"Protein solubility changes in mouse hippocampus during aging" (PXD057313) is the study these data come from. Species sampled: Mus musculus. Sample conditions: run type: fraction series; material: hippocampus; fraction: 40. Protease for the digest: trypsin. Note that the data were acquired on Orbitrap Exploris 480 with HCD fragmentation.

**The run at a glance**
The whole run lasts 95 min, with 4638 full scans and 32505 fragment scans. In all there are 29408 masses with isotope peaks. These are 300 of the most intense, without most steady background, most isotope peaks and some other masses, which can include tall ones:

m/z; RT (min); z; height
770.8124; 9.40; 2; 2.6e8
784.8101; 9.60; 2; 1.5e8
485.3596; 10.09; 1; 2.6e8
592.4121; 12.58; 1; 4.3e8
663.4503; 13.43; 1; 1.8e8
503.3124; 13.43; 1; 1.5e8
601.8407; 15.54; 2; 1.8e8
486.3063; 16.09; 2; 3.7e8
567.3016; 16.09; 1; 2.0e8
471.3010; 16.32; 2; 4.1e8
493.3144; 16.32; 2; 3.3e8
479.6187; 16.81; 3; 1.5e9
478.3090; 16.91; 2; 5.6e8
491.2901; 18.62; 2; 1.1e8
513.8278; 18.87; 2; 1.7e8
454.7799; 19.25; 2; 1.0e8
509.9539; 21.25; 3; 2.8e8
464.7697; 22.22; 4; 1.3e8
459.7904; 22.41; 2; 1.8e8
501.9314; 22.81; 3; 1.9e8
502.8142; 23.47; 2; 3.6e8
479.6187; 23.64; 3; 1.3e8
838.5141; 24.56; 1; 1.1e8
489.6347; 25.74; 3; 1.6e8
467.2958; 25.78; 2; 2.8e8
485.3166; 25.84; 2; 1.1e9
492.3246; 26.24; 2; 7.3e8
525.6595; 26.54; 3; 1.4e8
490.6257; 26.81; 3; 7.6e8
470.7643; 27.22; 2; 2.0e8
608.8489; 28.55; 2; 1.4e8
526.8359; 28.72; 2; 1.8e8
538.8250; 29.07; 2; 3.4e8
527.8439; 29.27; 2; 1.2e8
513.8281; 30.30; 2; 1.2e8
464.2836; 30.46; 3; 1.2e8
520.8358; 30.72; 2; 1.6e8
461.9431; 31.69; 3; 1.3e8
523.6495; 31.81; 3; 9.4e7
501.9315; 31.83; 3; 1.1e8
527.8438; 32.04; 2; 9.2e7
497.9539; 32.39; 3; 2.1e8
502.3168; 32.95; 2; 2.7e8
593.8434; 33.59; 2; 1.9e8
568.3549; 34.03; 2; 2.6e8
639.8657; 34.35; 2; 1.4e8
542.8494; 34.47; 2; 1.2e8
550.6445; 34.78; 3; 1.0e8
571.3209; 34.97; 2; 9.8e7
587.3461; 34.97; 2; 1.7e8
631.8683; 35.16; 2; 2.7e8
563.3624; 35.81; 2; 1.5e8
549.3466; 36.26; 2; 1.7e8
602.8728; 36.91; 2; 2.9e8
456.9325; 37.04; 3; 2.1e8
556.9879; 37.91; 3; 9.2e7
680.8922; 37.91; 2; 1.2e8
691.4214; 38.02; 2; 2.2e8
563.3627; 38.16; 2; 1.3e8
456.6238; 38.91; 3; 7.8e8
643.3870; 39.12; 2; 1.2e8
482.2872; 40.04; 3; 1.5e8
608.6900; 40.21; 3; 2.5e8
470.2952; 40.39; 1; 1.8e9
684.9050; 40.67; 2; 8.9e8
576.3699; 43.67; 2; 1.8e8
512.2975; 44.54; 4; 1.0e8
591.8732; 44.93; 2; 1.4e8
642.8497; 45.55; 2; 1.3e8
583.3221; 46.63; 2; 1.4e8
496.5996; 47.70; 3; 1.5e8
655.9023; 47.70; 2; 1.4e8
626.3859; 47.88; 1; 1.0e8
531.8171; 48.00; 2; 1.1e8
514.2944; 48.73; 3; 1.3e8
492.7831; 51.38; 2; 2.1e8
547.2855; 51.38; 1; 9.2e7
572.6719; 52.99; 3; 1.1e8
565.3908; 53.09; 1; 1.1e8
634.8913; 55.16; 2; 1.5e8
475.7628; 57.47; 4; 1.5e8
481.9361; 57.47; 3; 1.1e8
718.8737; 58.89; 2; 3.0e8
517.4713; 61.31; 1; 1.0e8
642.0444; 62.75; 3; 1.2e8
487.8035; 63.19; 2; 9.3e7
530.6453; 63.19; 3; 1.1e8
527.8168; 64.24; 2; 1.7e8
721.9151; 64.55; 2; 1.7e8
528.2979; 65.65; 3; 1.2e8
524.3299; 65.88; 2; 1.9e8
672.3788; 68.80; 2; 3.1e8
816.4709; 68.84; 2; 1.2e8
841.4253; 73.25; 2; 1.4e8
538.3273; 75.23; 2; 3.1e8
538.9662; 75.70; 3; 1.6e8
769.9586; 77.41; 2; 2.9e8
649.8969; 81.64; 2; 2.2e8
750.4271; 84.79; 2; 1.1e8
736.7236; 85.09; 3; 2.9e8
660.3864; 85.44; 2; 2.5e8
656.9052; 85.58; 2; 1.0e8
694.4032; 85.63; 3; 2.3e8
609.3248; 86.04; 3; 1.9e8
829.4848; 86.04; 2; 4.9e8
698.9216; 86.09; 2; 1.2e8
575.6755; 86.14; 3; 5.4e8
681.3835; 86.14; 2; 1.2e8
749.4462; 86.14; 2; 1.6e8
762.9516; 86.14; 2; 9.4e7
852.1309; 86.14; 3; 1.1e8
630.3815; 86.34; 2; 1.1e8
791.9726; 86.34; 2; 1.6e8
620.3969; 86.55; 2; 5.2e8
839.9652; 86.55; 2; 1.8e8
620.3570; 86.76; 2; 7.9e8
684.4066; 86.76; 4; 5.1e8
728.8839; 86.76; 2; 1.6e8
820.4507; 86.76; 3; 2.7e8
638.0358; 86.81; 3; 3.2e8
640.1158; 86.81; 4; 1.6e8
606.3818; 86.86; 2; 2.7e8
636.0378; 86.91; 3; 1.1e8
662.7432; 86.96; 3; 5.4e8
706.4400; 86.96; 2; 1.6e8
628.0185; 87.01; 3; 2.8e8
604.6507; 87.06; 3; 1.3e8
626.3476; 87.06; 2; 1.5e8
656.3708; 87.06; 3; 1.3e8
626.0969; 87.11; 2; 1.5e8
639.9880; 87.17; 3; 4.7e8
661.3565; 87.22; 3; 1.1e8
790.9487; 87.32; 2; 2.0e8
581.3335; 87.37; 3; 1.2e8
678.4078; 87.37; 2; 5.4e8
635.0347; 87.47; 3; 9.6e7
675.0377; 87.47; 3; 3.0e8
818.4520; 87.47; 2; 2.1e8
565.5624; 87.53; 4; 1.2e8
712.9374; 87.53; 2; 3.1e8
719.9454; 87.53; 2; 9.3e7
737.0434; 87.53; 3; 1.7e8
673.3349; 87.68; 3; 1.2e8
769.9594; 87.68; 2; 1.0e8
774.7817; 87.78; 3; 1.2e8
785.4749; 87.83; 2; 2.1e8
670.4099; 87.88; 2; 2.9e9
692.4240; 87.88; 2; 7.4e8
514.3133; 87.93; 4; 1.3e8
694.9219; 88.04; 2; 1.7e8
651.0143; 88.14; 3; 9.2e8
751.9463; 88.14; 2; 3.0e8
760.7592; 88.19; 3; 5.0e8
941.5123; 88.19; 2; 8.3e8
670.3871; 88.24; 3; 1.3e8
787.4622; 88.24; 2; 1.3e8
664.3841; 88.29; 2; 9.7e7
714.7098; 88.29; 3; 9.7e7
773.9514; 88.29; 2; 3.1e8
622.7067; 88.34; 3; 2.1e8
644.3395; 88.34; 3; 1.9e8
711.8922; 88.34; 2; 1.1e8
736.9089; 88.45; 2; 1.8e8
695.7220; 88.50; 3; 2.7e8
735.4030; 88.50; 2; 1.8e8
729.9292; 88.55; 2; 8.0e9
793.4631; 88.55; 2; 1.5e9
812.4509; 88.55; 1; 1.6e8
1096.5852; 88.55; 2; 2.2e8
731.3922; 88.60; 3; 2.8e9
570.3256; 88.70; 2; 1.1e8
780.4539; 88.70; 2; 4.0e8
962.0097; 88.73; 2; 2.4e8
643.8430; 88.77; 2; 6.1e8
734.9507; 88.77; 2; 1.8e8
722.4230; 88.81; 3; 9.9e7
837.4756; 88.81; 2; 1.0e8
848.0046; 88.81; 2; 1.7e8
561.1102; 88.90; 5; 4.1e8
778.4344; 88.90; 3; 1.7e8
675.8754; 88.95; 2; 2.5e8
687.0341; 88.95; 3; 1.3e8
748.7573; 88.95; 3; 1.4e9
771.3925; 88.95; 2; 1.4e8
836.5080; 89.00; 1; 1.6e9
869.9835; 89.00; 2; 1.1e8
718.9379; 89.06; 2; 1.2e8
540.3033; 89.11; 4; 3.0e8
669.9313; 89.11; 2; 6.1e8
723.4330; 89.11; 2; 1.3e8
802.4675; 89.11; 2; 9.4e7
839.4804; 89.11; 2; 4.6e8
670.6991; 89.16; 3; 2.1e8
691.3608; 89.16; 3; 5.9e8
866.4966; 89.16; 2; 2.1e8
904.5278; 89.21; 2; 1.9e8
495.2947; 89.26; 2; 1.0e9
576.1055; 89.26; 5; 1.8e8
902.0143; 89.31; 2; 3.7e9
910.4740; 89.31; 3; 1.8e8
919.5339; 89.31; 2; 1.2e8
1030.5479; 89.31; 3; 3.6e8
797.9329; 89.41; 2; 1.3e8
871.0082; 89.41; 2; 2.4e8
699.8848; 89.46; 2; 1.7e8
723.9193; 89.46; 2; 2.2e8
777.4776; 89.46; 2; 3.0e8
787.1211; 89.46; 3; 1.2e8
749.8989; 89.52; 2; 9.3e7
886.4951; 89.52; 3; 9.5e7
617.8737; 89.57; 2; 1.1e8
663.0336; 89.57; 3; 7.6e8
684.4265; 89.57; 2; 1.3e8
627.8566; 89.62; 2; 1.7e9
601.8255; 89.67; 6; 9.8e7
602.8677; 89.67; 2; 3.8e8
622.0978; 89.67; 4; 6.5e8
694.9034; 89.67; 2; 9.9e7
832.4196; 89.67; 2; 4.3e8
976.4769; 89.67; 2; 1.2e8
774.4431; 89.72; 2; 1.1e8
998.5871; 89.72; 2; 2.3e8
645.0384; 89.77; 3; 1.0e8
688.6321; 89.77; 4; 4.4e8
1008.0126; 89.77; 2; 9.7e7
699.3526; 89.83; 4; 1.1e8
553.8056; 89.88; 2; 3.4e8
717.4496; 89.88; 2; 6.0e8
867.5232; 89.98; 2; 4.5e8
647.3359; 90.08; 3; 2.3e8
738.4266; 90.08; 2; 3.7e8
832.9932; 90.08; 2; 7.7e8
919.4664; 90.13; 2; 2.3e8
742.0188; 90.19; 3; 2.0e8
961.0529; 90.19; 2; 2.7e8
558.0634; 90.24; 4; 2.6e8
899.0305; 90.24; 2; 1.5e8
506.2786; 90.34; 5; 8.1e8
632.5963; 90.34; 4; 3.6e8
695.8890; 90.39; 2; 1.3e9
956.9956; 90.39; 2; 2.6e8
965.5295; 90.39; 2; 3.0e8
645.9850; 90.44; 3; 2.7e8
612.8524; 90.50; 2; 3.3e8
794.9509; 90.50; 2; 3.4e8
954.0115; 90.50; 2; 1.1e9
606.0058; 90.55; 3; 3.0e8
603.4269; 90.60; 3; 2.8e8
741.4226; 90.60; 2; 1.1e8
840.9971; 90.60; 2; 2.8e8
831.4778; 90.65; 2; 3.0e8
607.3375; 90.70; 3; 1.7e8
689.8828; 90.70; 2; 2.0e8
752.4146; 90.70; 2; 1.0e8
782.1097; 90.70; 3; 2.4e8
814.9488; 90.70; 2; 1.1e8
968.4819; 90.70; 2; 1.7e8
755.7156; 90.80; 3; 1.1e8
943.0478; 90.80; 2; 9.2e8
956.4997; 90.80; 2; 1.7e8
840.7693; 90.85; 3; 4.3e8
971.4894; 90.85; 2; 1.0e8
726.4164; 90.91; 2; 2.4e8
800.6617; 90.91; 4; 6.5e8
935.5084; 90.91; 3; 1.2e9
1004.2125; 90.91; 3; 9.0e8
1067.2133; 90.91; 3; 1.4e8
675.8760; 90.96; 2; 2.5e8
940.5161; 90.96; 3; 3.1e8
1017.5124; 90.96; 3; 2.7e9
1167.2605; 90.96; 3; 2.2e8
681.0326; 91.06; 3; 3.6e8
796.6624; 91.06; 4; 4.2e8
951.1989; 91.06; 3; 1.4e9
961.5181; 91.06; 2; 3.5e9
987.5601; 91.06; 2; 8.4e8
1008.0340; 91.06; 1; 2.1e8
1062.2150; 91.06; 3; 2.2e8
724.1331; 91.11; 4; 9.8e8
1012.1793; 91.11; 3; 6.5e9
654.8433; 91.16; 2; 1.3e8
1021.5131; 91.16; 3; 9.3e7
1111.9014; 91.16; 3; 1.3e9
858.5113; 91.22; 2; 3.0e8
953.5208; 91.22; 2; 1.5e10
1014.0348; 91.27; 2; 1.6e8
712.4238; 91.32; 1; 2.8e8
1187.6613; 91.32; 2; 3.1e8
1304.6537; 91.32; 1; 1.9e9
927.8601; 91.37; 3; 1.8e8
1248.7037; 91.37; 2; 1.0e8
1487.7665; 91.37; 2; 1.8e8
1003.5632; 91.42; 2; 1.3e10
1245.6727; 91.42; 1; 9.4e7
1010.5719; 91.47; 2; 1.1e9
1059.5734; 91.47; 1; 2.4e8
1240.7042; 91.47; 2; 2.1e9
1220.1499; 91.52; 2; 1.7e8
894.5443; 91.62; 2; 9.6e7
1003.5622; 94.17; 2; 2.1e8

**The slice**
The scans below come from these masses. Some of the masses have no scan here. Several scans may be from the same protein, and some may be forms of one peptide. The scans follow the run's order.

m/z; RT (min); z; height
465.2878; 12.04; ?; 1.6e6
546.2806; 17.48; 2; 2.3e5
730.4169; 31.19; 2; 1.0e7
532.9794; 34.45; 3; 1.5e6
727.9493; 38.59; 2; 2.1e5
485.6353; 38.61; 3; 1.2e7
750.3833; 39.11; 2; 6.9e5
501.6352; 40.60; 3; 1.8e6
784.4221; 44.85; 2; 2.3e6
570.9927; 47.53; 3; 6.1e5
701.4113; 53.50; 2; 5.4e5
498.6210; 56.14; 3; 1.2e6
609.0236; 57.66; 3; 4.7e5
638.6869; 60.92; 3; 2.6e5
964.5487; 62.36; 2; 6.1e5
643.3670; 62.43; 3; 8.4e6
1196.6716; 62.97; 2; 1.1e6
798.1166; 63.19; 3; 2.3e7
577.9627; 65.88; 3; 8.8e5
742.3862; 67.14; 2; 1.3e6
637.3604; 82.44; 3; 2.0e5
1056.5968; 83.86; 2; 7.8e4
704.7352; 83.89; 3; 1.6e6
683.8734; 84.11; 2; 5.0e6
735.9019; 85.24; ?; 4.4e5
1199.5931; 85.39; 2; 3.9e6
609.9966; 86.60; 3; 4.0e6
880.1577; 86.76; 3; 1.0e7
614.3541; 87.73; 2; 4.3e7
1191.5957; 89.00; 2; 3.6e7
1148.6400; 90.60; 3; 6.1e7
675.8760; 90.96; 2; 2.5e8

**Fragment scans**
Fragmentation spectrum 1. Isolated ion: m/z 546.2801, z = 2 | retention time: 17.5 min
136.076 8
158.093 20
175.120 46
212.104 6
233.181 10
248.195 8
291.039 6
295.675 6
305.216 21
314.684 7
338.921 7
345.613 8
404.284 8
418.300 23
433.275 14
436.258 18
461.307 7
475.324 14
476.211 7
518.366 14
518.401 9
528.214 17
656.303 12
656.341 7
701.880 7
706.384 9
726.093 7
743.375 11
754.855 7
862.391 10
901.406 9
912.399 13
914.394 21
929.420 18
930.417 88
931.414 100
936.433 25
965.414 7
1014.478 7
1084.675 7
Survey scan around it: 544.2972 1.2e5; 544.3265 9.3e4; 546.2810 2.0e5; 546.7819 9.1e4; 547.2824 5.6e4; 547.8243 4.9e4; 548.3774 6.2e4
Sequence: (tmtpro)-MYGSSSR
Reliability: good, 90%
Source protein: Protein bassoon (Bsn, O88737)
Annotation: 175.120 [y1] | 656.303 [y6] | 436.258 [b1] | 656.341 [b3] | 743.375 [b4] | 158.093 [y1-NH3] | 476.211 [y5-NH3] | 136.076 [imm(Y)] | 305.216 [cleaved tag]

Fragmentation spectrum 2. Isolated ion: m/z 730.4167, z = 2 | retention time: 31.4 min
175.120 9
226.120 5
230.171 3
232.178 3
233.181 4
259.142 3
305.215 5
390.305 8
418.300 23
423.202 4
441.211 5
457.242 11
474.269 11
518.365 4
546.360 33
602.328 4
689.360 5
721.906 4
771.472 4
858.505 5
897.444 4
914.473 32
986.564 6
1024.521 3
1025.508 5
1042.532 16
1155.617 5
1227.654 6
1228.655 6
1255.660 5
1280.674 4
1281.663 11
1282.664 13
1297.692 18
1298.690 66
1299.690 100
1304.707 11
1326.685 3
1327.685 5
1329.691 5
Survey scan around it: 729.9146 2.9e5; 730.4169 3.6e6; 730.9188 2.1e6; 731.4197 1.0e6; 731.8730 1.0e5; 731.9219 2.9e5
Sequence: (tmtpro)-LQPQSQPTTR
Reliability: firm, 99%
Source protein: Protein bassoon (Bsn, O88737)
Annotation: 175.120 [y1] | 474.269 [y4] | 602.328 [y5] | 689.360 [y6] | 914.473 [y8] | 1042.532 [y9] | 418.300 [b1] | 546.360 [b2] | 771.472 [b4] | 858.505 [b5] | 986.564 [b6] | 259.142 [y2-NH3] | 457.242 [y4-NH3] | 897.444 [y8-NH3] | 1024.521 [y9-H2O] | 1025.508 [y9-NH3] | 390.305 [a1] | 518.365 [a2] | 721.906 [p-NH3 2+] | 441.211 [internal QPQS] | 305.215 [cleaved tag]

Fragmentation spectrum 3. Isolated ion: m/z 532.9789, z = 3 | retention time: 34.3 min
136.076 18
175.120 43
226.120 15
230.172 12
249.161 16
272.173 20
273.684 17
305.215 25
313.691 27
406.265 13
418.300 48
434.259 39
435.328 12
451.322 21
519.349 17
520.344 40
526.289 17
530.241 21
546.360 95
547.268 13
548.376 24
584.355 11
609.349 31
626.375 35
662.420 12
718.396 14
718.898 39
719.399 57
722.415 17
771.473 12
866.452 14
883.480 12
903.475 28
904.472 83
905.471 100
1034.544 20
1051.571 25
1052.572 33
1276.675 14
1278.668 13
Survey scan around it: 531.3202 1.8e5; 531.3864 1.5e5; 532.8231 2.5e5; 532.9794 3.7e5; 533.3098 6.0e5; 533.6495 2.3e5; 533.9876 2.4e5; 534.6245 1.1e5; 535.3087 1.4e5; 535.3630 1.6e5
Sequence: (tmtpro)-LQPAGAEPTRPR
Reliability: firm, 99%
Source protein: Elongin-A (Eloa, Q8CB77)
Annotation: 175.120 [y1] | 272.173 [y2] | 626.375 [y5] | 313.691 [y5 2+] | 883.480 [y8] | 1051.571 [y10] | 526.289 [y10 2+] | 418.300 [b1] | 546.360 [b2] | 771.473 [b5] | 609.349 [y5-NH3] | 866.452 [y8-NH3] | 1034.544 [y10-NH3] | 226.120 [internal PAG] | 305.215 [cleaved tag] | 1052.572 [y10 13C]

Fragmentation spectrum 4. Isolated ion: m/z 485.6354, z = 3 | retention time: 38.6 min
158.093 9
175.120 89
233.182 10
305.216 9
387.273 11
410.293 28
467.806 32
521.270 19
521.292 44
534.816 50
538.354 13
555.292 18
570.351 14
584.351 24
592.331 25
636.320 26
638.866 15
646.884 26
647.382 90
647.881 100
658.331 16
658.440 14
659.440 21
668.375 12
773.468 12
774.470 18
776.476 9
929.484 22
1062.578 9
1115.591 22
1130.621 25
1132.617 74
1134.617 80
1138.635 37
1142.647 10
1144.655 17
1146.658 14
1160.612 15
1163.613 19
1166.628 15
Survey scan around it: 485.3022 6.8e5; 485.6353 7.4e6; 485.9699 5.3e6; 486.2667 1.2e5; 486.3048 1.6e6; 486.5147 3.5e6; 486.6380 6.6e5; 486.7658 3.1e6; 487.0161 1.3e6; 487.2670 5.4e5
Sequence: (tmtpro)-TDDK(tmtpro)VIR
Reliability: firm, 99%
Source protein: Constitutive coactivator of PPAR-gamma-like protein 1 (FAM120A, Q6A0A9)
Annotation: 175.120 [y1] | 387.273 [y3] | 410.293 [y4 2+] | 467.806 [y5 2+] | 521.292 [b2] | 636.320 [b3] | 534.816 [b4 2+] | 584.351 [b5 2+] | 158.093 [y1-NH3] | 305.216 [cleaved tag]

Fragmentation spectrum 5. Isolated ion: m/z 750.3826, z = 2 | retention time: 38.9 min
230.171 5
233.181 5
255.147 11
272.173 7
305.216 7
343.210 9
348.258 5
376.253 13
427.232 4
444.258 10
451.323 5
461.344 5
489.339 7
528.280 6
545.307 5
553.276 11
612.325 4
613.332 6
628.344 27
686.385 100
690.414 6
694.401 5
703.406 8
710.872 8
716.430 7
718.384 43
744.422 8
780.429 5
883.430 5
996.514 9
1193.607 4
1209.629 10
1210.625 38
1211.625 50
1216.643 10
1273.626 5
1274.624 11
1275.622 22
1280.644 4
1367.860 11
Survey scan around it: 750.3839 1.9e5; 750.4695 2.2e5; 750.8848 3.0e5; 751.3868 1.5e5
Sequence: (tmtpro)-ALGM(ox)DM(ox)TTAPR
Reliability: firm, 99%
Source protein: Protein bassoon (Bsn, O88737)
Annotation: 272.173 [y2] | 343.210 [y3] | 444.258 [y4] | 545.307 [y5] | 376.253 [b1] | 489.339 [b2] | 255.147 [y2-NH3] | 427.232 [y4-NH3] | 528.280 [y5-NH3] | 628.344 [y6-CH4SO] | 744.422 [b5-CH4SO] | 348.258 [a1] | 461.344 [a2] | 718.384 [p-CH4SO 2+] | 305.216 [cleaved tag]

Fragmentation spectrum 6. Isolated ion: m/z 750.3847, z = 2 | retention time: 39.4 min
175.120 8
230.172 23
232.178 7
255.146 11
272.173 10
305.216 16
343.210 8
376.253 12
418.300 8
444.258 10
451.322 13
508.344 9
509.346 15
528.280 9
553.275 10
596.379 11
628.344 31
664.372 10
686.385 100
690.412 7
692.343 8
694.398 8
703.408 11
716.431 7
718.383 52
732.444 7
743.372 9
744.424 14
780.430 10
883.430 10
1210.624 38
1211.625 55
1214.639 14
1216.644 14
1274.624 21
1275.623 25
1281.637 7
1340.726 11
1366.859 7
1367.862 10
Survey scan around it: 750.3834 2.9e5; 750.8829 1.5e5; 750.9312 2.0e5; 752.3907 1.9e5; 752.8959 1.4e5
Same precursor as scan 5. The peaks in common include scan 5's b1, y2, y3 and y4.
Sequence: (tmtpro)-ALGM(ox)DM(ox)TTAPR
Reliability: good, 90%
Source protein: Protein bassoon (Bsn, O88737)
Annotation: 175.120 [y1] | 272.173 [y2] | 343.210 [y3] | 444.258 [y4] | 692.343 [y6] | 376.253 [b1] | 255.146 [y2-NH3] | 528.280 [y5-NH3] | 628.344 [y6-CH4SO] | 743.372 [y7-CH4SO] | 744.424 [b5-CH4SO] | 718.383 [p-CH4SO 2+] | 305.216 [cleaved tag]

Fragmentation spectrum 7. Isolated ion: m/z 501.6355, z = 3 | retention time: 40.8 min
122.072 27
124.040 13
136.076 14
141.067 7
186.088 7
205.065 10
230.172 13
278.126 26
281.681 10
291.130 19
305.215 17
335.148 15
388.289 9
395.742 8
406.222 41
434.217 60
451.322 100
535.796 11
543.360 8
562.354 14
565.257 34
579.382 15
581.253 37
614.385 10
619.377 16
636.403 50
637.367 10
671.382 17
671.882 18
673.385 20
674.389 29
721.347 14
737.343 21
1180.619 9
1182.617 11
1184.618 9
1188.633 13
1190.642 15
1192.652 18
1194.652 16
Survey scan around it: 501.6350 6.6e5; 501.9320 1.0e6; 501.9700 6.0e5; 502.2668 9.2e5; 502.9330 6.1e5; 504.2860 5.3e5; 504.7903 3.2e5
Sequence: (tmtpro)-RVEEAYK(tmtpro)
Reliability: fair, 65%
Alternative assignments: none of these (speculative, 35%)
Source protein: Ceramide transfer protein (Cert1, Q9EQG9), if the peptide is right
Annotation: 451.322 [y1] | 614.385 [y2] | 543.360 [b2-NH3] | 136.076 [imm(Y)] | 305.215 [cleaved tag]

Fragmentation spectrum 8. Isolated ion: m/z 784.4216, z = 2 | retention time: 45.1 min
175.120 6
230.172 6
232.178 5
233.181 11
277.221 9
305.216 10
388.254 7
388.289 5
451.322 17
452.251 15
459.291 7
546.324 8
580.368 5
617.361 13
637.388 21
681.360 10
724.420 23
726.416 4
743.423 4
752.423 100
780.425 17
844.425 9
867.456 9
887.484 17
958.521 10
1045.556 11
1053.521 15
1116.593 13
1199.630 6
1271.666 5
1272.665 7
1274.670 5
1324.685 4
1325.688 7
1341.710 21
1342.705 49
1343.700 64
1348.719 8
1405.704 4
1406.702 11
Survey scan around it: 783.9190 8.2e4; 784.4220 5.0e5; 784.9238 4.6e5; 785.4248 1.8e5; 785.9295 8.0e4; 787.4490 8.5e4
Sequence: (tmtpro)-M(ox)ASAYSGEK(tmtpro)
Reliability: firm, 99%
Source protein: Protein bassoon (Bsn, O88737)
Annotation: 451.322 [y1] | 580.368 [y2] | 637.388 [y3] | 724.420 [y4] | 887.484 [y5] | 958.521 [y6] | 1045.556 [y7] | 1116.593 [y8] | 452.251 [b1] | 681.360 [b4] | 844.425 [b5] | 459.291 [b2-CH4SO] | 546.324 [b3-CH4SO] | 617.361 [b4-CH4SO] | 780.425 [b5-CH4SO] | 867.456 [b6-CH4SO] | 1053.521 [b8-CH4SO] | 752.423 [p-CH4SO 2+] | 305.216 [cleaved tag]

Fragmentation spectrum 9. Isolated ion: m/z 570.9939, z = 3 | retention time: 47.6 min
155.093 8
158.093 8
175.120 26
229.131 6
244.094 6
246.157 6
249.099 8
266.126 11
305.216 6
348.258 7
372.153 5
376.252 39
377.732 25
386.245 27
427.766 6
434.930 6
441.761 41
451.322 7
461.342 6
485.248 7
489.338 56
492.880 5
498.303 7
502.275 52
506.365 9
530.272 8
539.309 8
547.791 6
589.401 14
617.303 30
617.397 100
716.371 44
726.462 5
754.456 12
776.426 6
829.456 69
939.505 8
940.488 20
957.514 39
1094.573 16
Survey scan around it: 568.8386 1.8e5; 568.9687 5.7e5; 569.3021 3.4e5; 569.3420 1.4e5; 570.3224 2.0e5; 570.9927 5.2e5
Sequence: (tmtpro)-ALQHQLVDQQAR
Reliability: firm, 99%
Source protein: UPF0500 protein C1orf216 homolog (Q8BP99)
Annotation: 175.120 [y1] | 246.157 [y2] | 502.275 [y4] | 617.303 [y5] | 716.371 [y6] | 829.456 [y7] | 957.514 [y8] | 1094.573 [y9] | 547.791 [y9 2+] | 376.252 [b1] | 489.338 [b2] | 617.397 [b3] | 754.456 [b4] | 377.732 [b4 2+] | 441.761 [b5 2+] | 498.303 [b6 2+] | 158.093 [y1-NH3] | 229.131 [y2-NH3] | 485.248 [y4-NH3] | 939.505 [y8-H2O] | 940.488 [y8-NH3] | 348.258 [a1] | 461.342 [a2] | 589.401 [a3] | 726.462 [a4] | 244.094 [internal DQ] | 266.126 [internal QH] | 372.153 [internal DQQ] | 305.216 [cleaved tag]

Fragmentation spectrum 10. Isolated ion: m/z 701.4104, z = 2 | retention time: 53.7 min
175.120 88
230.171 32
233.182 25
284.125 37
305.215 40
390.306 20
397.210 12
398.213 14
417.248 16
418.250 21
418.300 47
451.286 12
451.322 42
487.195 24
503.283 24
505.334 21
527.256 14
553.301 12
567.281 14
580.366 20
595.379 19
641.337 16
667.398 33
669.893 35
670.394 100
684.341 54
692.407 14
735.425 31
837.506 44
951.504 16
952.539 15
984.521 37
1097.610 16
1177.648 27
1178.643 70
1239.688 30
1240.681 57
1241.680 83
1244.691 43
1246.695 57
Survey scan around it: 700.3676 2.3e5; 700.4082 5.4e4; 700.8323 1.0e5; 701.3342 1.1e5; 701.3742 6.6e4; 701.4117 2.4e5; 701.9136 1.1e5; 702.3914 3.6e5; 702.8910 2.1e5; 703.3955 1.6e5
Sequence: (tmtpro)-LSTESEK(tmtpro)
Reliability: firm, 98%
Source protein: NADH dehydrogenase (Ubiquinone) flavoprotein 3 (Ndufv3, Q91WP8)
Annotation: 451.322 [y1] | 580.366 [y2] | 667.398 [y3] | 984.521 [y6] | 418.300 [b1] | 505.334 [b2] | 735.425 [b4] | 951.504 [b6] | 390.306 [a1] | 692.407 [p-H2O 2+] | 305.215 [cleaved tag]

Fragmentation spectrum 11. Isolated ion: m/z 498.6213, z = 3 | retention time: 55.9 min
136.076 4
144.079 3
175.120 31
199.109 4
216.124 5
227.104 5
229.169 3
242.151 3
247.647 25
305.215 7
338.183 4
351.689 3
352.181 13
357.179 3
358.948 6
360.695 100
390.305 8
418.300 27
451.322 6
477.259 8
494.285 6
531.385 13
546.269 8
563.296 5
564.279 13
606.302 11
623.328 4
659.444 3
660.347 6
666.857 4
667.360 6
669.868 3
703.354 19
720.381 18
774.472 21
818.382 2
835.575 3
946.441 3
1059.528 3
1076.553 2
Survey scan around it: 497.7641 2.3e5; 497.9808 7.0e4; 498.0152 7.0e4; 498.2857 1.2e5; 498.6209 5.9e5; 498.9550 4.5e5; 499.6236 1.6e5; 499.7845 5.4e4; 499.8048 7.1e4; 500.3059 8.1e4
Sequence: (tmtpro)-IIQDPEYRR
Reliability: firm, 99%
Source protein: Glycogen debranching enzyme (Agl, F8VPN4)
Annotation: 175.120 [y1] | 494.285 [y3] | 247.647 [y3 2+] | 623.328 [y4] | 720.381 [y5] | 360.695 [y5 2+] | 1076.553 [y8] | 418.300 [b1] | 531.385 [b2] | 659.444 [b3] | 774.472 [b4] | 477.259 [y3-NH3] | 606.302 [y4-NH3] | 703.354 [y5-NH3] | 351.689 [y5-H2O 2+] | 352.181 [y5-NH3 2+] | 818.382 [y6-NH3] | 946.441 [y7-NH3] | 1059.528 [y8-NH3] | 390.305 [a1] | 199.109 [internal PE-CO] | 227.104 [internal PE] | 242.151 [internal IQ] | 357.179 [internal IQD] | 546.269 [internal PEYR] | 136.076 [imm(Y)] | 305.215 [cleaved tag]

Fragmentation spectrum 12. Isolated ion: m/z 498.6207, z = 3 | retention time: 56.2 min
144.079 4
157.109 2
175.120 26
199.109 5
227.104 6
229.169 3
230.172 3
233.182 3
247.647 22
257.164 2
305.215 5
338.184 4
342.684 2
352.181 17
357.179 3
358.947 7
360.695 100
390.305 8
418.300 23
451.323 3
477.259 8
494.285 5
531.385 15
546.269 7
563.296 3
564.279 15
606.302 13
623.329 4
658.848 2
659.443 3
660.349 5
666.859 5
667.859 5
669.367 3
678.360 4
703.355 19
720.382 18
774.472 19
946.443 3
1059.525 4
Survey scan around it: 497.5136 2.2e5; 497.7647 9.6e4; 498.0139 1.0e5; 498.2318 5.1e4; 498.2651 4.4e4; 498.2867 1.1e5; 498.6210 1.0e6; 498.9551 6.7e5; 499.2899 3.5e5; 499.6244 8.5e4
The same precursor as scan 11 and at about the same time. Recurring here: that scan's b3, b4, y1, y3, y3 2+, y4, y5 and y5 2+.
Sequence: (tmtpro)-IIQDPEYRR
Reliability: firm, 99%
Source protein: Glycogen debranching enzyme (Agl, F8VPN4)
Annotation: 175.120 [y1] | 494.285 [y3] | 247.647 [y3 2+] | 623.329 [y4] | 720.382 [y5] | 360.695 [y5 2+] | 418.300 [b1] | 531.385 [b2] | 659.443 [b3] | 774.472 [b4] | 157.109 [y1-H2O] | 477.259 [y3-NH3] | 606.302 [y4-NH3] | 703.355 [y5-NH3] | 352.181 [y5-NH3 2+] | 946.443 [y7-NH3] | 1059.525 [y8-NH3] | 390.305 [a1] | 199.109 [internal PE-CO] | 227.104 [internal PE] | 357.179 [internal IQD] | 546.269 [internal PEYR] | 305.215 [cleaved tag]

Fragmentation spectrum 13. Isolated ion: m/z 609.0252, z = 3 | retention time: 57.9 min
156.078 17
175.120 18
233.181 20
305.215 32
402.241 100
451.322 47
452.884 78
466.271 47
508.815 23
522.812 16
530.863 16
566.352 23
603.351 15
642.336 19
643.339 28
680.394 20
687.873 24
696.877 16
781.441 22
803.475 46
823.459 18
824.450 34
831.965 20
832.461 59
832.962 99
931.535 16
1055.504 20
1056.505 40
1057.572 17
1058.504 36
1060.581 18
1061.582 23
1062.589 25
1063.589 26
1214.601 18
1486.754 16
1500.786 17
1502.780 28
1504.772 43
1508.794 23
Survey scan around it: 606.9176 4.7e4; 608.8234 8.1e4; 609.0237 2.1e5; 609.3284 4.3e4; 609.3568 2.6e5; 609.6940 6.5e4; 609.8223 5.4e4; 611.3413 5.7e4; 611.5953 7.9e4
Sequence: (tmtpro)-RQVDQLTNDK(tmtpro)
Reliability: firm, 99%
Source protein: Vimentin (Vim, P20152)
Annotation: 451.322 [y1] | 566.352 [y2] | 680.394 [y3] | 781.441 [y4] | 803.475 [b4] | 402.241 [b4 2+] | 931.535 [b5] | 466.271 [b5 2+] | 522.812 [b6 2+] | 687.873 [b9 2+] | 603.351 [p-NH3 3+] | 305.215 [cleaved tag]

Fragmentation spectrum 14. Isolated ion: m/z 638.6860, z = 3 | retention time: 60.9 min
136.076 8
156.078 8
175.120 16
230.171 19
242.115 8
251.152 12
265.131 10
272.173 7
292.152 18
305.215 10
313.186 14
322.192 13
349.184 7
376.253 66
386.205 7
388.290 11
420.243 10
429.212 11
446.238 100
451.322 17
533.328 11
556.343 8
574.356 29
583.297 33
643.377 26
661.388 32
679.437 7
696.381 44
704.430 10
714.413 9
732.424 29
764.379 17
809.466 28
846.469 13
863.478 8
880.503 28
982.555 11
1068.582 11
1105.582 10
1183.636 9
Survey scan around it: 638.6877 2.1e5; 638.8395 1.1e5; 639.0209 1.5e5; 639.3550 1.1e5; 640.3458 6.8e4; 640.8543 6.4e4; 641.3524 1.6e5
Sequence: (tmtpro)-APTSANSTAILHPSSR
Reliability: firm, 99%
Source protein: Small conductance calcium-activated potassium channel protein 3 (Kcnn3, P58391)
Annotation: 175.120 [y1] | 349.184 [y3] | 446.238 [y4] | 583.297 [y5] | 292.152 [y5 2+] | 696.381 [y6] | 809.466 [y7] | 880.503 [y8] | 1068.582 [y10] | 376.253 [b1] | 574.356 [b3] | 661.388 [b4] | 732.424 [b5] | 846.469 [b6] | 1105.582 [b9] | 429.212 [y4-NH3] | 863.478 [y8-NH3] | 556.343 [b3-H2O] | 643.377 [b4-H2O] | 714.413 [b5-H2O] | 704.430 [a5] | 251.152 [internal LH] | 305.215 [cleaved tag]

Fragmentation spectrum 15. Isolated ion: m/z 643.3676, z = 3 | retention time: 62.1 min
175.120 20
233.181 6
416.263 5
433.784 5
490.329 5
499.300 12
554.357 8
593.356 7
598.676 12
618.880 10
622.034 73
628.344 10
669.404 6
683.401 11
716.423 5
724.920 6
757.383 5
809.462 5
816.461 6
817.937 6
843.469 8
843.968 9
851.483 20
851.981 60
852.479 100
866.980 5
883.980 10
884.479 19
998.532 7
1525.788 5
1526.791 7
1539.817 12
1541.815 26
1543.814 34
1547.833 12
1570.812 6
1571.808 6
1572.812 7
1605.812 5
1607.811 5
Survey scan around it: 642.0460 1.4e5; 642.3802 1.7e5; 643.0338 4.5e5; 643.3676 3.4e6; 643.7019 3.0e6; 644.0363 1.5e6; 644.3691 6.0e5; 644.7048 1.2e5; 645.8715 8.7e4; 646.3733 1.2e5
Sequence: (tmtpro)-EK(tmtpro)LQEEM(ox)LQR
Reliability: good, 90%
Source protein: Vimentin (Vim, P20152)
Annotation: 175.120 [y1] | 416.263 [y3] | 433.784 [b2 2+] | 490.329 [b3 2+] | 554.357 [b4 2+] | 618.880 [b5 2+] | 683.401 [b6 2+] | 499.300 [y4-CH4SO] | 628.344 [y5-CH4SO] | 757.383 [y6-CH4SO] | 998.532 [y8-CH4SO] | 622.034 [p-CH4SO 3+]

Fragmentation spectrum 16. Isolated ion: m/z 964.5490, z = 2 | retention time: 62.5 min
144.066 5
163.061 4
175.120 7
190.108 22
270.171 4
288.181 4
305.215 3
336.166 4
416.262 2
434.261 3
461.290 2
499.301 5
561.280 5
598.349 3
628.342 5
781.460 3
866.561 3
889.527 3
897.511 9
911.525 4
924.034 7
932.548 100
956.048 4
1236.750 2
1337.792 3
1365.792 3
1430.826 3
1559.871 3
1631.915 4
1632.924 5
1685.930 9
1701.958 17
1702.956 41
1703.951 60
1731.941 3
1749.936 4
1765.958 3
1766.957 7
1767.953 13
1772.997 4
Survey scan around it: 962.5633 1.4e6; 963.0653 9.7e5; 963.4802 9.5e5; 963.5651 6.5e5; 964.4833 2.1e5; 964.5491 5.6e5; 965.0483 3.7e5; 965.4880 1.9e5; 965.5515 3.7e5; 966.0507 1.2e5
Sequence: (tmtpro)-EK(tmtpro)LQEEM(ox)LQR
Reliability: good, 90%
Source protein: Vimentin (Vim, P20152)
Annotation: 175.120 [y1] | 416.262 [y3] | 434.261 [b1] | 866.561 [b2] | 1236.750 [b5] | 1365.792 [b6] | 499.301 [y4-CH4SO] | 628.342 [y5-CH4SO] | 1430.826 [y9-CH4SO] | 1337.792 [a6] | 932.548 [p-CH4SO 2+] | 305.215 [cleaved tag]

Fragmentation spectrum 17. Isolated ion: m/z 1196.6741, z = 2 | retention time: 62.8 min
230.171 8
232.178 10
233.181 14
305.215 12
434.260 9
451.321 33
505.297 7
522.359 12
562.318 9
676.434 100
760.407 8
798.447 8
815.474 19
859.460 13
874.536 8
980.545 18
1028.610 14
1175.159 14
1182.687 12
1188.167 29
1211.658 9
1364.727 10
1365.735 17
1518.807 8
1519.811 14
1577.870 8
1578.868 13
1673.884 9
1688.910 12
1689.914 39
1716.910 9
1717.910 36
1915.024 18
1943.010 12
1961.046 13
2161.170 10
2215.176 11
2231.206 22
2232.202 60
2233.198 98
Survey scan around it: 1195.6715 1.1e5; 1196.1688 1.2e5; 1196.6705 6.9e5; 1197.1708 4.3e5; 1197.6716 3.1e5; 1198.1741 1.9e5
Sequence: (tmtpro)-EAGPRPPGSGPGPGPTPGAK(tmtpro)
Reliability: firm, 99%
Source protein: Protein bassoon (Bsn, O88737)
Annotation: 451.321 [y1] | 522.359 [y2] | 676.434 [y4] | 874.536 [y6] | 1028.610 [y8] | 1182.687 [y10] | 1577.870 [y15] | 434.260 [b1] | 505.297 [b2] | 562.318 [b3] | 815.474 [b5] | 1364.727 [b12] | 1518.807 [b14] | 1716.910 [b16] | 798.447 [b5-NH3] | 1688.910 [a16] | 1188.167 [p-NH3 2+] | 305.215 [cleaved tag] | 1519.811 [b14 13C] | 1578.868 [y15 13C]

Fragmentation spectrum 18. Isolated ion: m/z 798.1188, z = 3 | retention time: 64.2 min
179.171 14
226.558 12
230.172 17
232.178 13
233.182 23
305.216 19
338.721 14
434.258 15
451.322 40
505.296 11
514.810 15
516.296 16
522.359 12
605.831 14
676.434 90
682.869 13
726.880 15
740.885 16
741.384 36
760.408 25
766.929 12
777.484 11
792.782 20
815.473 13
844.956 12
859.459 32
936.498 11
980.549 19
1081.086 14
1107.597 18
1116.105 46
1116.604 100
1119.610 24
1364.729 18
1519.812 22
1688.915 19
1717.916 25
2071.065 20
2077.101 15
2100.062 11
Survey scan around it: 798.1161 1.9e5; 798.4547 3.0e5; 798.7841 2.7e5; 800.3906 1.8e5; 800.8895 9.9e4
The same neutral mass as scan 17, in a different charge state. Shared peaks include that scan's b1, b2, b5, b12, y1, y2 and y4.
Sequence: (tmtpro)-EAGPRPPGSGPGPGPTPGAK(tmtpro)
Reliability: good, 90%
Source protein: Protein bassoon (Bsn, O88737)
Annotation: 451.322 [y1] | 522.359 [y2] | 676.434 [y4] | 338.721 [y4 2+] | 777.484 [y5] | 514.810 [y8 2+] | 434.258 [b1] | 505.296 [b2] | 815.473 [b5] | 605.831 [b10 2+] | 1364.729 [b12] | 682.869 [b12 2+] | 305.216 [cleaved tag]

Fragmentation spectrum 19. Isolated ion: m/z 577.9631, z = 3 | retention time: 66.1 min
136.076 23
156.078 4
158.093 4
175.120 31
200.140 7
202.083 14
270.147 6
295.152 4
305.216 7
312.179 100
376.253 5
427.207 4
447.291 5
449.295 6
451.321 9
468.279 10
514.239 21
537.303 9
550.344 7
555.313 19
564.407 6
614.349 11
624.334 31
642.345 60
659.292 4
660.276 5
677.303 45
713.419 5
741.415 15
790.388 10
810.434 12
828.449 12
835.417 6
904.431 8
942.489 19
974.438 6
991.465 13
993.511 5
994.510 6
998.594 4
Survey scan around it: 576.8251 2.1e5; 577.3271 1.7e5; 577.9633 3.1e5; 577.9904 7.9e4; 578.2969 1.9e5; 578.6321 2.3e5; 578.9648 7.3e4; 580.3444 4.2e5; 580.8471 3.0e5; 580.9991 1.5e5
Sequence: (tmtpro)-YSSVSNIYSDHR
Reliability: firm, 99%
Source protein: Protein bassoon (Bsn, O88737)
Annotation: 175.120 [y1] | 312.179 [y2] | 427.207 [y3] | 514.239 [y4] | 677.303 [y5] | 790.388 [y6] | 904.431 [y7] | 991.465 [y8] | 468.279 [b1] | 555.313 [b2] | 642.345 [b3] | 741.415 [b4] | 828.449 [b5] | 942.489 [b6] | 158.093 [y1-NH3] | 295.152 [y2-NH3] | 659.292 [y5-H2O] | 660.276 [y5-NH3] | 974.438 [y8-NH3] | 537.303 [b2-H2O] | 624.334 [b3-H2O] | 810.434 [b5-H2O] | 614.349 [a3] | 713.419 [a4] | 202.083 [internal SN] | 136.076 [imm(Y)] | 305.216 [cleaved tag]

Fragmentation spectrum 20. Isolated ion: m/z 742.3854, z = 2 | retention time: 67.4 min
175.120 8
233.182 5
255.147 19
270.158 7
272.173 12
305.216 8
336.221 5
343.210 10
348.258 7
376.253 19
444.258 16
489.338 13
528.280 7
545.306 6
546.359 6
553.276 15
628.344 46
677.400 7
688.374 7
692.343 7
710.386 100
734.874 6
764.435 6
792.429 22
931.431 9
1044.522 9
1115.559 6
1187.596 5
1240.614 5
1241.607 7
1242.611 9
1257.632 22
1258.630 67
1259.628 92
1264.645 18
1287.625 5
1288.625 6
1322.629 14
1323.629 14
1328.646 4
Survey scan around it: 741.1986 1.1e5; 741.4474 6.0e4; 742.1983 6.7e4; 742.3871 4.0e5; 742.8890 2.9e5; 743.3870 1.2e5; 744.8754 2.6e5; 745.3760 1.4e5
Against scan 5, this peptide measures about 15.99 Da lighter. The peaks in common include scan 5's b1, b2, y2, y3, y4 and y5.
Sequence: (tmtpro)-ALGMDM(ox)TTAPR
Reliability: firm, 99%
Source protein: Protein bassoon (Bsn, O88737)
Annotation: 175.120 [y1] | 272.173 [y2] | 343.210 [y3] | 444.258 [y4] | 545.306 [y5] | 692.343 [y6] | 376.253 [b1] | 489.338 [b2] | 546.359 [b3] | 677.400 [b4] | 792.429 [b5] | 255.147 [y2-NH3] | 528.280 [y5-NH3] | 628.344 [y6-CH4SO] | 931.431 [y9-CH4SO] | 1044.522 [y10-CH4SO] | 348.258 [a1] | 764.435 [a5] | 710.386 [p-CH4SO 2+] | 305.216 [cleaved tag]

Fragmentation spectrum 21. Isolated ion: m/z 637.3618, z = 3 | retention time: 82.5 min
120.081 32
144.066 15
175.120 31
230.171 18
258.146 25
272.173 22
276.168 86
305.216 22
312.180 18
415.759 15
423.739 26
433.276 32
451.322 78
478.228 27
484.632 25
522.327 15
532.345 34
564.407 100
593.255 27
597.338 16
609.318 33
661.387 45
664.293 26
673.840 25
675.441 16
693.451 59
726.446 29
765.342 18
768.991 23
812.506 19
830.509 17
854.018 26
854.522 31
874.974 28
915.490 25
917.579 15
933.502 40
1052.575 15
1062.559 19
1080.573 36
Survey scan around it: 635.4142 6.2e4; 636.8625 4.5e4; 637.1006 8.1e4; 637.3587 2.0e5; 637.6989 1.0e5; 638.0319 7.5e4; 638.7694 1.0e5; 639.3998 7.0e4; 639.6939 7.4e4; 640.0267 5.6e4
Sequence: (tmtpro)-QVEQGSFHELK(tmtpro)
Reliability: firm, 99%
Source protein: Integrin beta-4 (Itgb4, A2A863)
Annotation: 451.322 [y1] | 564.407 [y2] | 693.451 [y3] | 830.509 [y4] | 415.759 [y4 2+] | 433.276 [b1] | 532.345 [b2] | 661.387 [b3] | 933.502 [b6] | 1080.573 [b7] | 609.318 [b8 2+] | 673.840 [b9 2+] | 675.441 [y3-H2O] | 812.506 [y4-H2O] | 915.490 [b6-H2O] | 1062.559 [b7-H2O] | 1052.575 [a7] | 120.081 [imm(F)] | 305.216 [cleaved tag]

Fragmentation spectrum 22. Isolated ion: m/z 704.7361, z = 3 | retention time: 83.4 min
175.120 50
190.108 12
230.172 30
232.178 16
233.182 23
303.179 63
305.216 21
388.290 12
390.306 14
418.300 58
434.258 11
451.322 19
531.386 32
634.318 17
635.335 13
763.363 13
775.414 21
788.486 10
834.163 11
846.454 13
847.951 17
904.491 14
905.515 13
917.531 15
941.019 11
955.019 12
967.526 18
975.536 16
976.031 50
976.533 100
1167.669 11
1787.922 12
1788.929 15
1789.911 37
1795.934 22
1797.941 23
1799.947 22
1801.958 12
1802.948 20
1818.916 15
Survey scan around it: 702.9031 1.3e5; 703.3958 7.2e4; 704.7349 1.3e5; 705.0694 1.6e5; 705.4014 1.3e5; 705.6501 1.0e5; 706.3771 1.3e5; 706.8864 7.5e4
Sequence: (tmtpro)-LIQEEK(tmtpro)ETTEQR
Reliability: firm, 99%
Source protein: Liprin-alpha-3 (Ppfia3, P60469)
Annotation: 175.120 [y1] | 303.179 [y2] | 634.318 [y5] | 763.363 [y6] | 847.951 [y11 2+] | 418.300 [b1] | 531.386 [b2] | 788.486 [b4] | 917.531 [b5] | 905.515 [b10 2+] | 390.306 [a1] | 305.216 [cleaved tag]

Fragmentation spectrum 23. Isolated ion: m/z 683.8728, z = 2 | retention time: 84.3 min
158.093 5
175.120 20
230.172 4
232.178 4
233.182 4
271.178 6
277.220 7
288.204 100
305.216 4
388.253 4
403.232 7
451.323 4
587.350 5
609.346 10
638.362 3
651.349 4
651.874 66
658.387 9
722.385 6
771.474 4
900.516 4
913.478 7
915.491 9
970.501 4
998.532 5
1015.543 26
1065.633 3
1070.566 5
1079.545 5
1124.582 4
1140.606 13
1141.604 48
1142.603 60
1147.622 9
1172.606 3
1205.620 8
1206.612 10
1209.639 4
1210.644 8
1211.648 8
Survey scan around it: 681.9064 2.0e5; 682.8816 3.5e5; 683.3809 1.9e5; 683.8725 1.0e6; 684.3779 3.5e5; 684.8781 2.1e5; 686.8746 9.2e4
Sequence: (tmtpro)-M(ox)AQALEDLR
Reliability: firm, 99%
Source protein: Lamin-B2 (Lmnb2, P21619)
Annotation: 175.120 [y1] | 288.204 [y2] | 403.232 [y3] | 915.491 [y8] | 651.349 [b3] | 722.385 [b4] | 1079.545 [b7] | 158.093 [y1-NH3] | 271.178 [y2-NH3] | 587.350 [b3-CH4SO] | 658.387 [b4-CH4SO] | 771.474 [b5-CH4SO] | 900.516 [b6-CH4SO] | 1015.543 [b7-CH4SO] | 651.874 [p-CH4SO 2+] | 305.216 [cleaved tag]

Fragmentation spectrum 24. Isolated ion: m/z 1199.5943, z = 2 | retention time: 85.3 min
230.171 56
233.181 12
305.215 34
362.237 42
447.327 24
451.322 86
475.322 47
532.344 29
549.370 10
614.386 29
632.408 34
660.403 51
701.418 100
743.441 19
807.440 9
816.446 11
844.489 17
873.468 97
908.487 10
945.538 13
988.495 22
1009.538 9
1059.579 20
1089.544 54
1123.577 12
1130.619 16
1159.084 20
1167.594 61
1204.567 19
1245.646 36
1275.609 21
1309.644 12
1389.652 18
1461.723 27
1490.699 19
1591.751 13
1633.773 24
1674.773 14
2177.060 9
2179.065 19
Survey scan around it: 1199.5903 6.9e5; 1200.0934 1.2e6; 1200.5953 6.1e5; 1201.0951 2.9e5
Sequence: (tmtpro)-GLGQM(ox)TTNADTDGDSYK(tmtpro)
Reliability: firm, 99%
Source protein: Beta-adducin (Add2, Q9QYB8)
Annotation: 451.322 [y1] | 614.386 [y2] | 701.418 [y3] | 816.446 [y4] | 873.468 [y5] | 988.495 [y6] | 1089.544 [y7] | 1204.567 [y8] | 1275.609 [y9] | 1389.652 [y10] | 1490.699 [y11] | 1591.751 [y12] | 362.237 [b1] | 475.322 [b2] | 532.344 [b3] | 660.403 [b4] | 807.440 [b5] | 908.487 [b6] | 1009.538 [b7] | 1123.577 [b8] | 1309.644 [b10] | 743.441 [b5-CH4SO] | 844.489 [b6-CH4SO] | 945.538 [b7-CH4SO] | 1059.579 [b8-CH4SO] | 1130.619 [b9-CH4SO] | 1245.646 [b10-CH4SO] | 1461.723 [b12-CH4SO] | 1633.773 [b14-CH4SO] | 447.327 [a2] | 632.408 [a4] | 1167.594 [p-CH4SO 2+] | 305.215 [cleaved tag]

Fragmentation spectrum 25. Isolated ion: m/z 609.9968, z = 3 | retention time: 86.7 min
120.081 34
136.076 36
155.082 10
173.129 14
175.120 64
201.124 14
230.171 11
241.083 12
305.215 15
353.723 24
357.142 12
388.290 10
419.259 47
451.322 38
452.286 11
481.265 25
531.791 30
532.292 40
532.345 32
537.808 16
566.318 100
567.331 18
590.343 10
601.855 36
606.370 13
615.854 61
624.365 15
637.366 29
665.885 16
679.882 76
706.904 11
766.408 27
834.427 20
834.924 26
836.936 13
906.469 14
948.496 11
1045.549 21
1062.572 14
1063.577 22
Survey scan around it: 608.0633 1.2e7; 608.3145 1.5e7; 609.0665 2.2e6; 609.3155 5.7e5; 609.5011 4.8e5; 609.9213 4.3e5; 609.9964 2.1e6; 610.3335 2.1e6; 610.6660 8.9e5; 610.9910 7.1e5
Sequence: (tmtpro)-NFAEPGSDVYLRR
Reliability: good, 90%
Source protein: Glycogen debranching enzyme (Agl, F8VPN4)
Annotation: 175.120 [y1] | 353.723 [y5 2+] | 1062.572 [y9] | 531.791 [y9 2+] | 419.259 [b1] | 637.366 [b3] | 766.408 [b4] | 590.343 [y4-NH3] | 948.496 [y8-NH3] | 1045.549 [y9-NH3] | 155.082 [internal PG] | 357.142 [internal PGSD] | 120.081 [imm(F)] | 136.076 [imm(Y)] | 305.215 [cleaved tag]

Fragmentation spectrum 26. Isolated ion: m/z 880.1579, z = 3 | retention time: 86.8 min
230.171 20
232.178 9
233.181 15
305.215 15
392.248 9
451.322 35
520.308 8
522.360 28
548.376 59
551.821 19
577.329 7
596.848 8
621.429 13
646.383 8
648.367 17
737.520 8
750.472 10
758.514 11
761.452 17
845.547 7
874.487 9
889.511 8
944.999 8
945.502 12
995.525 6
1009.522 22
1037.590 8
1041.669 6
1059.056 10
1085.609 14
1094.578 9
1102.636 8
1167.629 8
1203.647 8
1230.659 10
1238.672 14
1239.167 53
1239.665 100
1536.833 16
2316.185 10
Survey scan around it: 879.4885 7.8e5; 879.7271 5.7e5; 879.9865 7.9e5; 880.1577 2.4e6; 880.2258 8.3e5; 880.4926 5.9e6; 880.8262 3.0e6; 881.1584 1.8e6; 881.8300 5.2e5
Sequence: (tmtpro)-SQGAIQGRPPYAASAEEVAK(tmtpro)
Reliability: firm, 99%
Source protein: Constitutive coactivator of PPAR-gamma-like protein 1 (FAM120A, Q6A0A9)
Annotation: 451.322 [y1] | 522.360 [y2] | 621.429 [y3] | 750.472 [y4] | 1037.590 [y7] | 1536.833 [y12] | 392.248 [b1] | 520.308 [b2] | 577.329 [b3] | 648.367 [b4] | 761.452 [b5] | 889.511 [b6] | 1102.636 [b8] | 551.821 [b8 2+] | 944.999 [b16 2+] | 1009.522 [b17 2+] | 1059.056 [b18 2+] | 1094.578 [b19 2+] | 1085.609 [b8-NH3] | 874.487 [p-NH3 3+] | 305.215 [cleaved tag] | 945.502 [b16 2+ 13C]

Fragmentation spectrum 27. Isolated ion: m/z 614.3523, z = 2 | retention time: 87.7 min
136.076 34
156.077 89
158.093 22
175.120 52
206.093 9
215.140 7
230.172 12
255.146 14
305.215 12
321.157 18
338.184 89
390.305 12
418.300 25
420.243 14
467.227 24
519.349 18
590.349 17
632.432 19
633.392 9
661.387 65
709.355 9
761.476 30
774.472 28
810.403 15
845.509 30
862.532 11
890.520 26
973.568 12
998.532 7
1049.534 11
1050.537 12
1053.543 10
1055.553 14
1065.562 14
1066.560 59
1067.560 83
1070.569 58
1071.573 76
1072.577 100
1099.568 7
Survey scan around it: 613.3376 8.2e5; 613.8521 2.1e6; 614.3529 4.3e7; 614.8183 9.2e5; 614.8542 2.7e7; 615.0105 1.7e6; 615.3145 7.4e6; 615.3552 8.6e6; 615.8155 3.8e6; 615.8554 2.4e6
Sequence: (tmtpro)-ITLEEYR
Reliability: firm, 99%
Source protein: Calcineurin B homologous protein 3 (Tesc, Q9JKL5)
Annotation: 175.120 [y1] | 338.184 [y2] | 467.227 [y3] | 709.355 [y5] | 810.403 [y6] | 418.300 [b1] | 519.349 [b2] | 632.432 [b3] | 761.476 [b4] | 890.520 [b5] | 158.093 [y1-NH3] | 321.157 [y2-NH3] | 390.305 [a1] | 136.076 [imm(Y)] | 305.215 [cleaved tag]

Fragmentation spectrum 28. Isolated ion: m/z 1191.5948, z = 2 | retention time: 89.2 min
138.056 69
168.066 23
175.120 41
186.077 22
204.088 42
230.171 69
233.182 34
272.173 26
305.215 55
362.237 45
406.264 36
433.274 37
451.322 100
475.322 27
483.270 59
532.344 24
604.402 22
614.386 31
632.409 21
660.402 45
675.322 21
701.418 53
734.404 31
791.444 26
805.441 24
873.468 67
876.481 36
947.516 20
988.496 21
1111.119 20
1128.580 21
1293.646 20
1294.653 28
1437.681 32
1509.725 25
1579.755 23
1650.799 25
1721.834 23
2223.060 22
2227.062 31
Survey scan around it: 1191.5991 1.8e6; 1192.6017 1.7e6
Relative to scan 24, the neutral mass is about 16.00 Da lighter. Recurring here: scan 24's b2, b3, b4, y1, y2, y3, y5 and y6. Shifted by that mass: that scan's b5 to 791.444, b10 to 1293.646.
Sequence: (tmtpro)-GLGQMTTNADTDGDSYK(tmtpro)
Reliability: firm, 99%
Source protein: Beta-adducin (Add2, Q9QYB8)
Annotation: 451.322 [y1] | 614.386 [y2] | 701.418 [y3] | 873.468 [y5] | 988.496 [y6] | 362.237 [b1] | 475.322 [b2] | 532.344 [b3] | 660.402 [b4] | 791.444 [b5] | 1293.646 [b10] | 1509.725 [b12] | 632.409 [a4] | 305.215 [cleaved tag] | 1294.653 [b10 13C]

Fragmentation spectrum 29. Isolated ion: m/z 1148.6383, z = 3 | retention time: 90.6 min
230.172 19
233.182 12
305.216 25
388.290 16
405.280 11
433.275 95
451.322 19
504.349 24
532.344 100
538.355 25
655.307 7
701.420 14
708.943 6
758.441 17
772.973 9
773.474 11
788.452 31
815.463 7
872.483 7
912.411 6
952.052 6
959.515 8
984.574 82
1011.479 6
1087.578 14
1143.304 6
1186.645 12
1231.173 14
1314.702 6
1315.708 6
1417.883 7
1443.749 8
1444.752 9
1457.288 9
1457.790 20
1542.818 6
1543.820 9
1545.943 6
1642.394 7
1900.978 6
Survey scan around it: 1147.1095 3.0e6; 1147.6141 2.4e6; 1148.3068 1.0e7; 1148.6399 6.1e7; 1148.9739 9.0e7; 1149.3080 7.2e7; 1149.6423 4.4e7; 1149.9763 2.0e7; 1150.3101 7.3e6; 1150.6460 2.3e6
Sequence: (tmtpro)-QVPEGGSQVQEVLEDQK(tmtpro)PVSYSK(tmtpro)
Reliability: firm, 99%
Source protein: NADH dehydrogenase (Ubiquinone) flavoprotein 3 (Ndufv3, Q91WP8)
Annotation: 451.322 [y1] | 538.355 [y2] | 701.420 [y3] | 788.452 [y4] | 984.574 [y6] | 708.943 [y7 2+] | 772.973 [y8 2+] | 433.275 [b1] | 532.344 [b2] | 758.441 [b4] | 815.463 [b5] | 872.483 [b6] | 959.515 [b7] | 1087.578 [b8] | 1186.645 [b9] | 1314.702 [b10] | 1443.749 [b11] | 1542.818 [b12] | 405.280 [a1] | 504.349 [a2] | 305.216 [cleaved tag] | 773.474 [y8 2+ 13C] | 1315.708 [b10 13C] | 1444.752 [b11 13C] | 1543.820 [b12 13C]

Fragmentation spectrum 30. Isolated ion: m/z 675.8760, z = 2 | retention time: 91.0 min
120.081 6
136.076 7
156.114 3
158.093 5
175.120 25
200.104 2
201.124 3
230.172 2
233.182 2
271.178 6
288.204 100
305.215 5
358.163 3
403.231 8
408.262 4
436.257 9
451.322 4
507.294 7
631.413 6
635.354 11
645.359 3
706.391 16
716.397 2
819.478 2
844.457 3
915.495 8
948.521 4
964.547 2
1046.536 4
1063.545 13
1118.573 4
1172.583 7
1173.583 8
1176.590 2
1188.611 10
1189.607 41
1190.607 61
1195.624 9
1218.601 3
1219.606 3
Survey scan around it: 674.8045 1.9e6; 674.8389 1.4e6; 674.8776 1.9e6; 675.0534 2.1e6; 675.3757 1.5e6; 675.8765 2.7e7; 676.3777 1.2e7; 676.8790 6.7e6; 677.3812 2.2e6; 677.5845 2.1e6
Against scan 23, the neutral mass is about 15.99 Da lighter. Recurring here: that scan's y1, y2, y3 and y8. Shifted by that mass: scan 23's b3 to 635.354, b4 to 706.391, b7 to 1063.545.
Sequence: (tmtpro)-MAQALEDLR
Reliability: firm, 99%
Source protein: Lamin-B2 (Lmnb2, P21619)
Annotation: 175.120 [y1] | 288.204 [y2] | 403.231 [y3] | 645.359 [y5] | 716.397 [y6] | 844.457 [y7] | 915.495 [y8] | 436.257 [b1] | 507.294 [b2] | 635.354 [b3] | 706.391 [b4] | 819.478 [b5] | 948.521 [b6] | 1063.545 [b7] | 158.093 [y1-NH3] | 271.178 [y2-NH3] | 408.262 [a1] | 200.104 [internal AQ] | 358.163 [internal LED] | 305.215 [cleaved tag]

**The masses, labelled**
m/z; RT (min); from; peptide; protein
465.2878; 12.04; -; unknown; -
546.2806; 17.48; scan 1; (tmtpro)-MYGSSSR; Bsn
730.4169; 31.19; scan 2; (tmtpro)-LQPQSQPTTR; Bsn
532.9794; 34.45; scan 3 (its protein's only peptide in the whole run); (tmtpro)-LQPAGAEPTRPR; Eloa (rests on one peptide)
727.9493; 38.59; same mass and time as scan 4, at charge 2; (tmtpro)-TDDK(tmtpro)VIR; FAM120A
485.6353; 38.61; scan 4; (tmtpro)-TDDK(tmtpro)VIR; FAM120A
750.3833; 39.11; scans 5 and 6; (tmtpro)-ALGM(ox)DM(ox)TTAPR; Bsn
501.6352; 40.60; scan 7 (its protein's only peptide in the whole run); (tmtpro)-RVEEAYK(tmtpro) (uncertain); Cert1, if the peptide is right (rests on one peptide)
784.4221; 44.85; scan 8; (tmtpro)-M(ox)ASAYSGEK(tmtpro); Bsn
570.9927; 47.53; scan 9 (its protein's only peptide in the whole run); (tmtpro)-ALQHQLVDQQAR; UPF0500 protein C1orf216 homolog (Q8BP99) (rests on one peptide)
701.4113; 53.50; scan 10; (tmtpro)-LSTESEK(tmtpro); Ndufv3
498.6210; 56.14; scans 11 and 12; (tmtpro)-IIQDPEYRR; Agl
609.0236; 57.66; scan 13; (tmtpro)-RQVDQLTNDK(tmtpro); Vim
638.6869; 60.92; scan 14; (tmtpro)-APTSANSTAILHPSSR; Kcnn3
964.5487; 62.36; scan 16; (tmtpro)-EK(tmtpro)LQEEM(ox)LQR; Vim
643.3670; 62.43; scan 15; (tmtpro)-EK(tmtpro)LQEEM(ox)LQR; Vim
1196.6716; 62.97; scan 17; (tmtpro)-EAGPRPPGSGPGPGPTPGAK(tmtpro); Bsn
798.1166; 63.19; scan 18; (tmtpro)-EAGPRPPGSGPGPGPTPGAK(tmtpro); Bsn
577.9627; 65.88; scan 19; (tmtpro)-YSSVSNIYSDHR; Bsn
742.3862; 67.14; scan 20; (tmtpro)-ALGMDM(ox)TTAPR; Bsn
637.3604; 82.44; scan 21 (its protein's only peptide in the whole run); (tmtpro)-QVEQGSFHELK(tmtpro); Itgb4 (rests on one peptide)
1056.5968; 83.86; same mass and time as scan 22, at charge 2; (tmtpro)-LIQEEK(tmtpro)ETTEQR; Ppfia3
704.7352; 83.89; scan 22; (tmtpro)-LIQEEK(tmtpro)ETTEQR; Ppfia3
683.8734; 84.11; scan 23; (tmtpro)-M(ox)AQALEDLR; Lmnb2
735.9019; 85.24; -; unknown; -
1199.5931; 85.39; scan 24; (tmtpro)-GLGQM(ox)TTNADTDGDSYK(tmtpro); Add2
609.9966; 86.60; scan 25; (tmtpro)-NFAEPGSDVYLRR; Agl
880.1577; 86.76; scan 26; (tmtpro)-SQGAIQGRPPYAASAEEVAK(tmtpro); FAM120A
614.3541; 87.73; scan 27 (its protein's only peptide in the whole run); (tmtpro)-ITLEEYR; Tesc (rests on one peptide)
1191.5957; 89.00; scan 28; (tmtpro)-GLGQMTTNADTDGDSYK(tmtpro); Add2
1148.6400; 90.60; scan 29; (tmtpro)-QVPEGGSQVQEVLEDQK(tmtpro)PVSYSK(tmtpro); Ndufv3
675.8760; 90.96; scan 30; (tmtpro)-MAQALEDLR; Lmnb2

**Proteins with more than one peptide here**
- Scans 1, 2, 5, 6, 8, 17, 18, 19 and 20: 6 peptides of Protein bassoon (Bsn, O88737). These scans cover residues 222-232, 392-411, 2066-2077, 3446-3452, 3455-3463 and 3814-3823 of its 3942 residues.
- Scans 4 and 26: 2 peptides of Constitutive coactivator of PPAR-gamma-like protein 1 (FAM120A, Q6A0A9). These scans cover residues 314-320 and 1008-1027 of its 1112 residues.
- Scans 10 and 29: 2 peptides of NADH dehydrogenase (Ubiquinone) flavoprotein 3 (Ndufv3, Q91WP8). These scans cover residues 35-41 and 356-378 of its 469 residues.
- Scans 11, 12 and 25: 2 peptides of Glycogen debranching enzyme (Agl, F8VPN4). These scans cover residues 335-343 and 470-482 of its 1532 residues.
- Scans 13, 15 and 16: 2 peptides of Vimentin (Vim, P20152). These scans cover residues 159-168 and 187-196 of its 466 residues.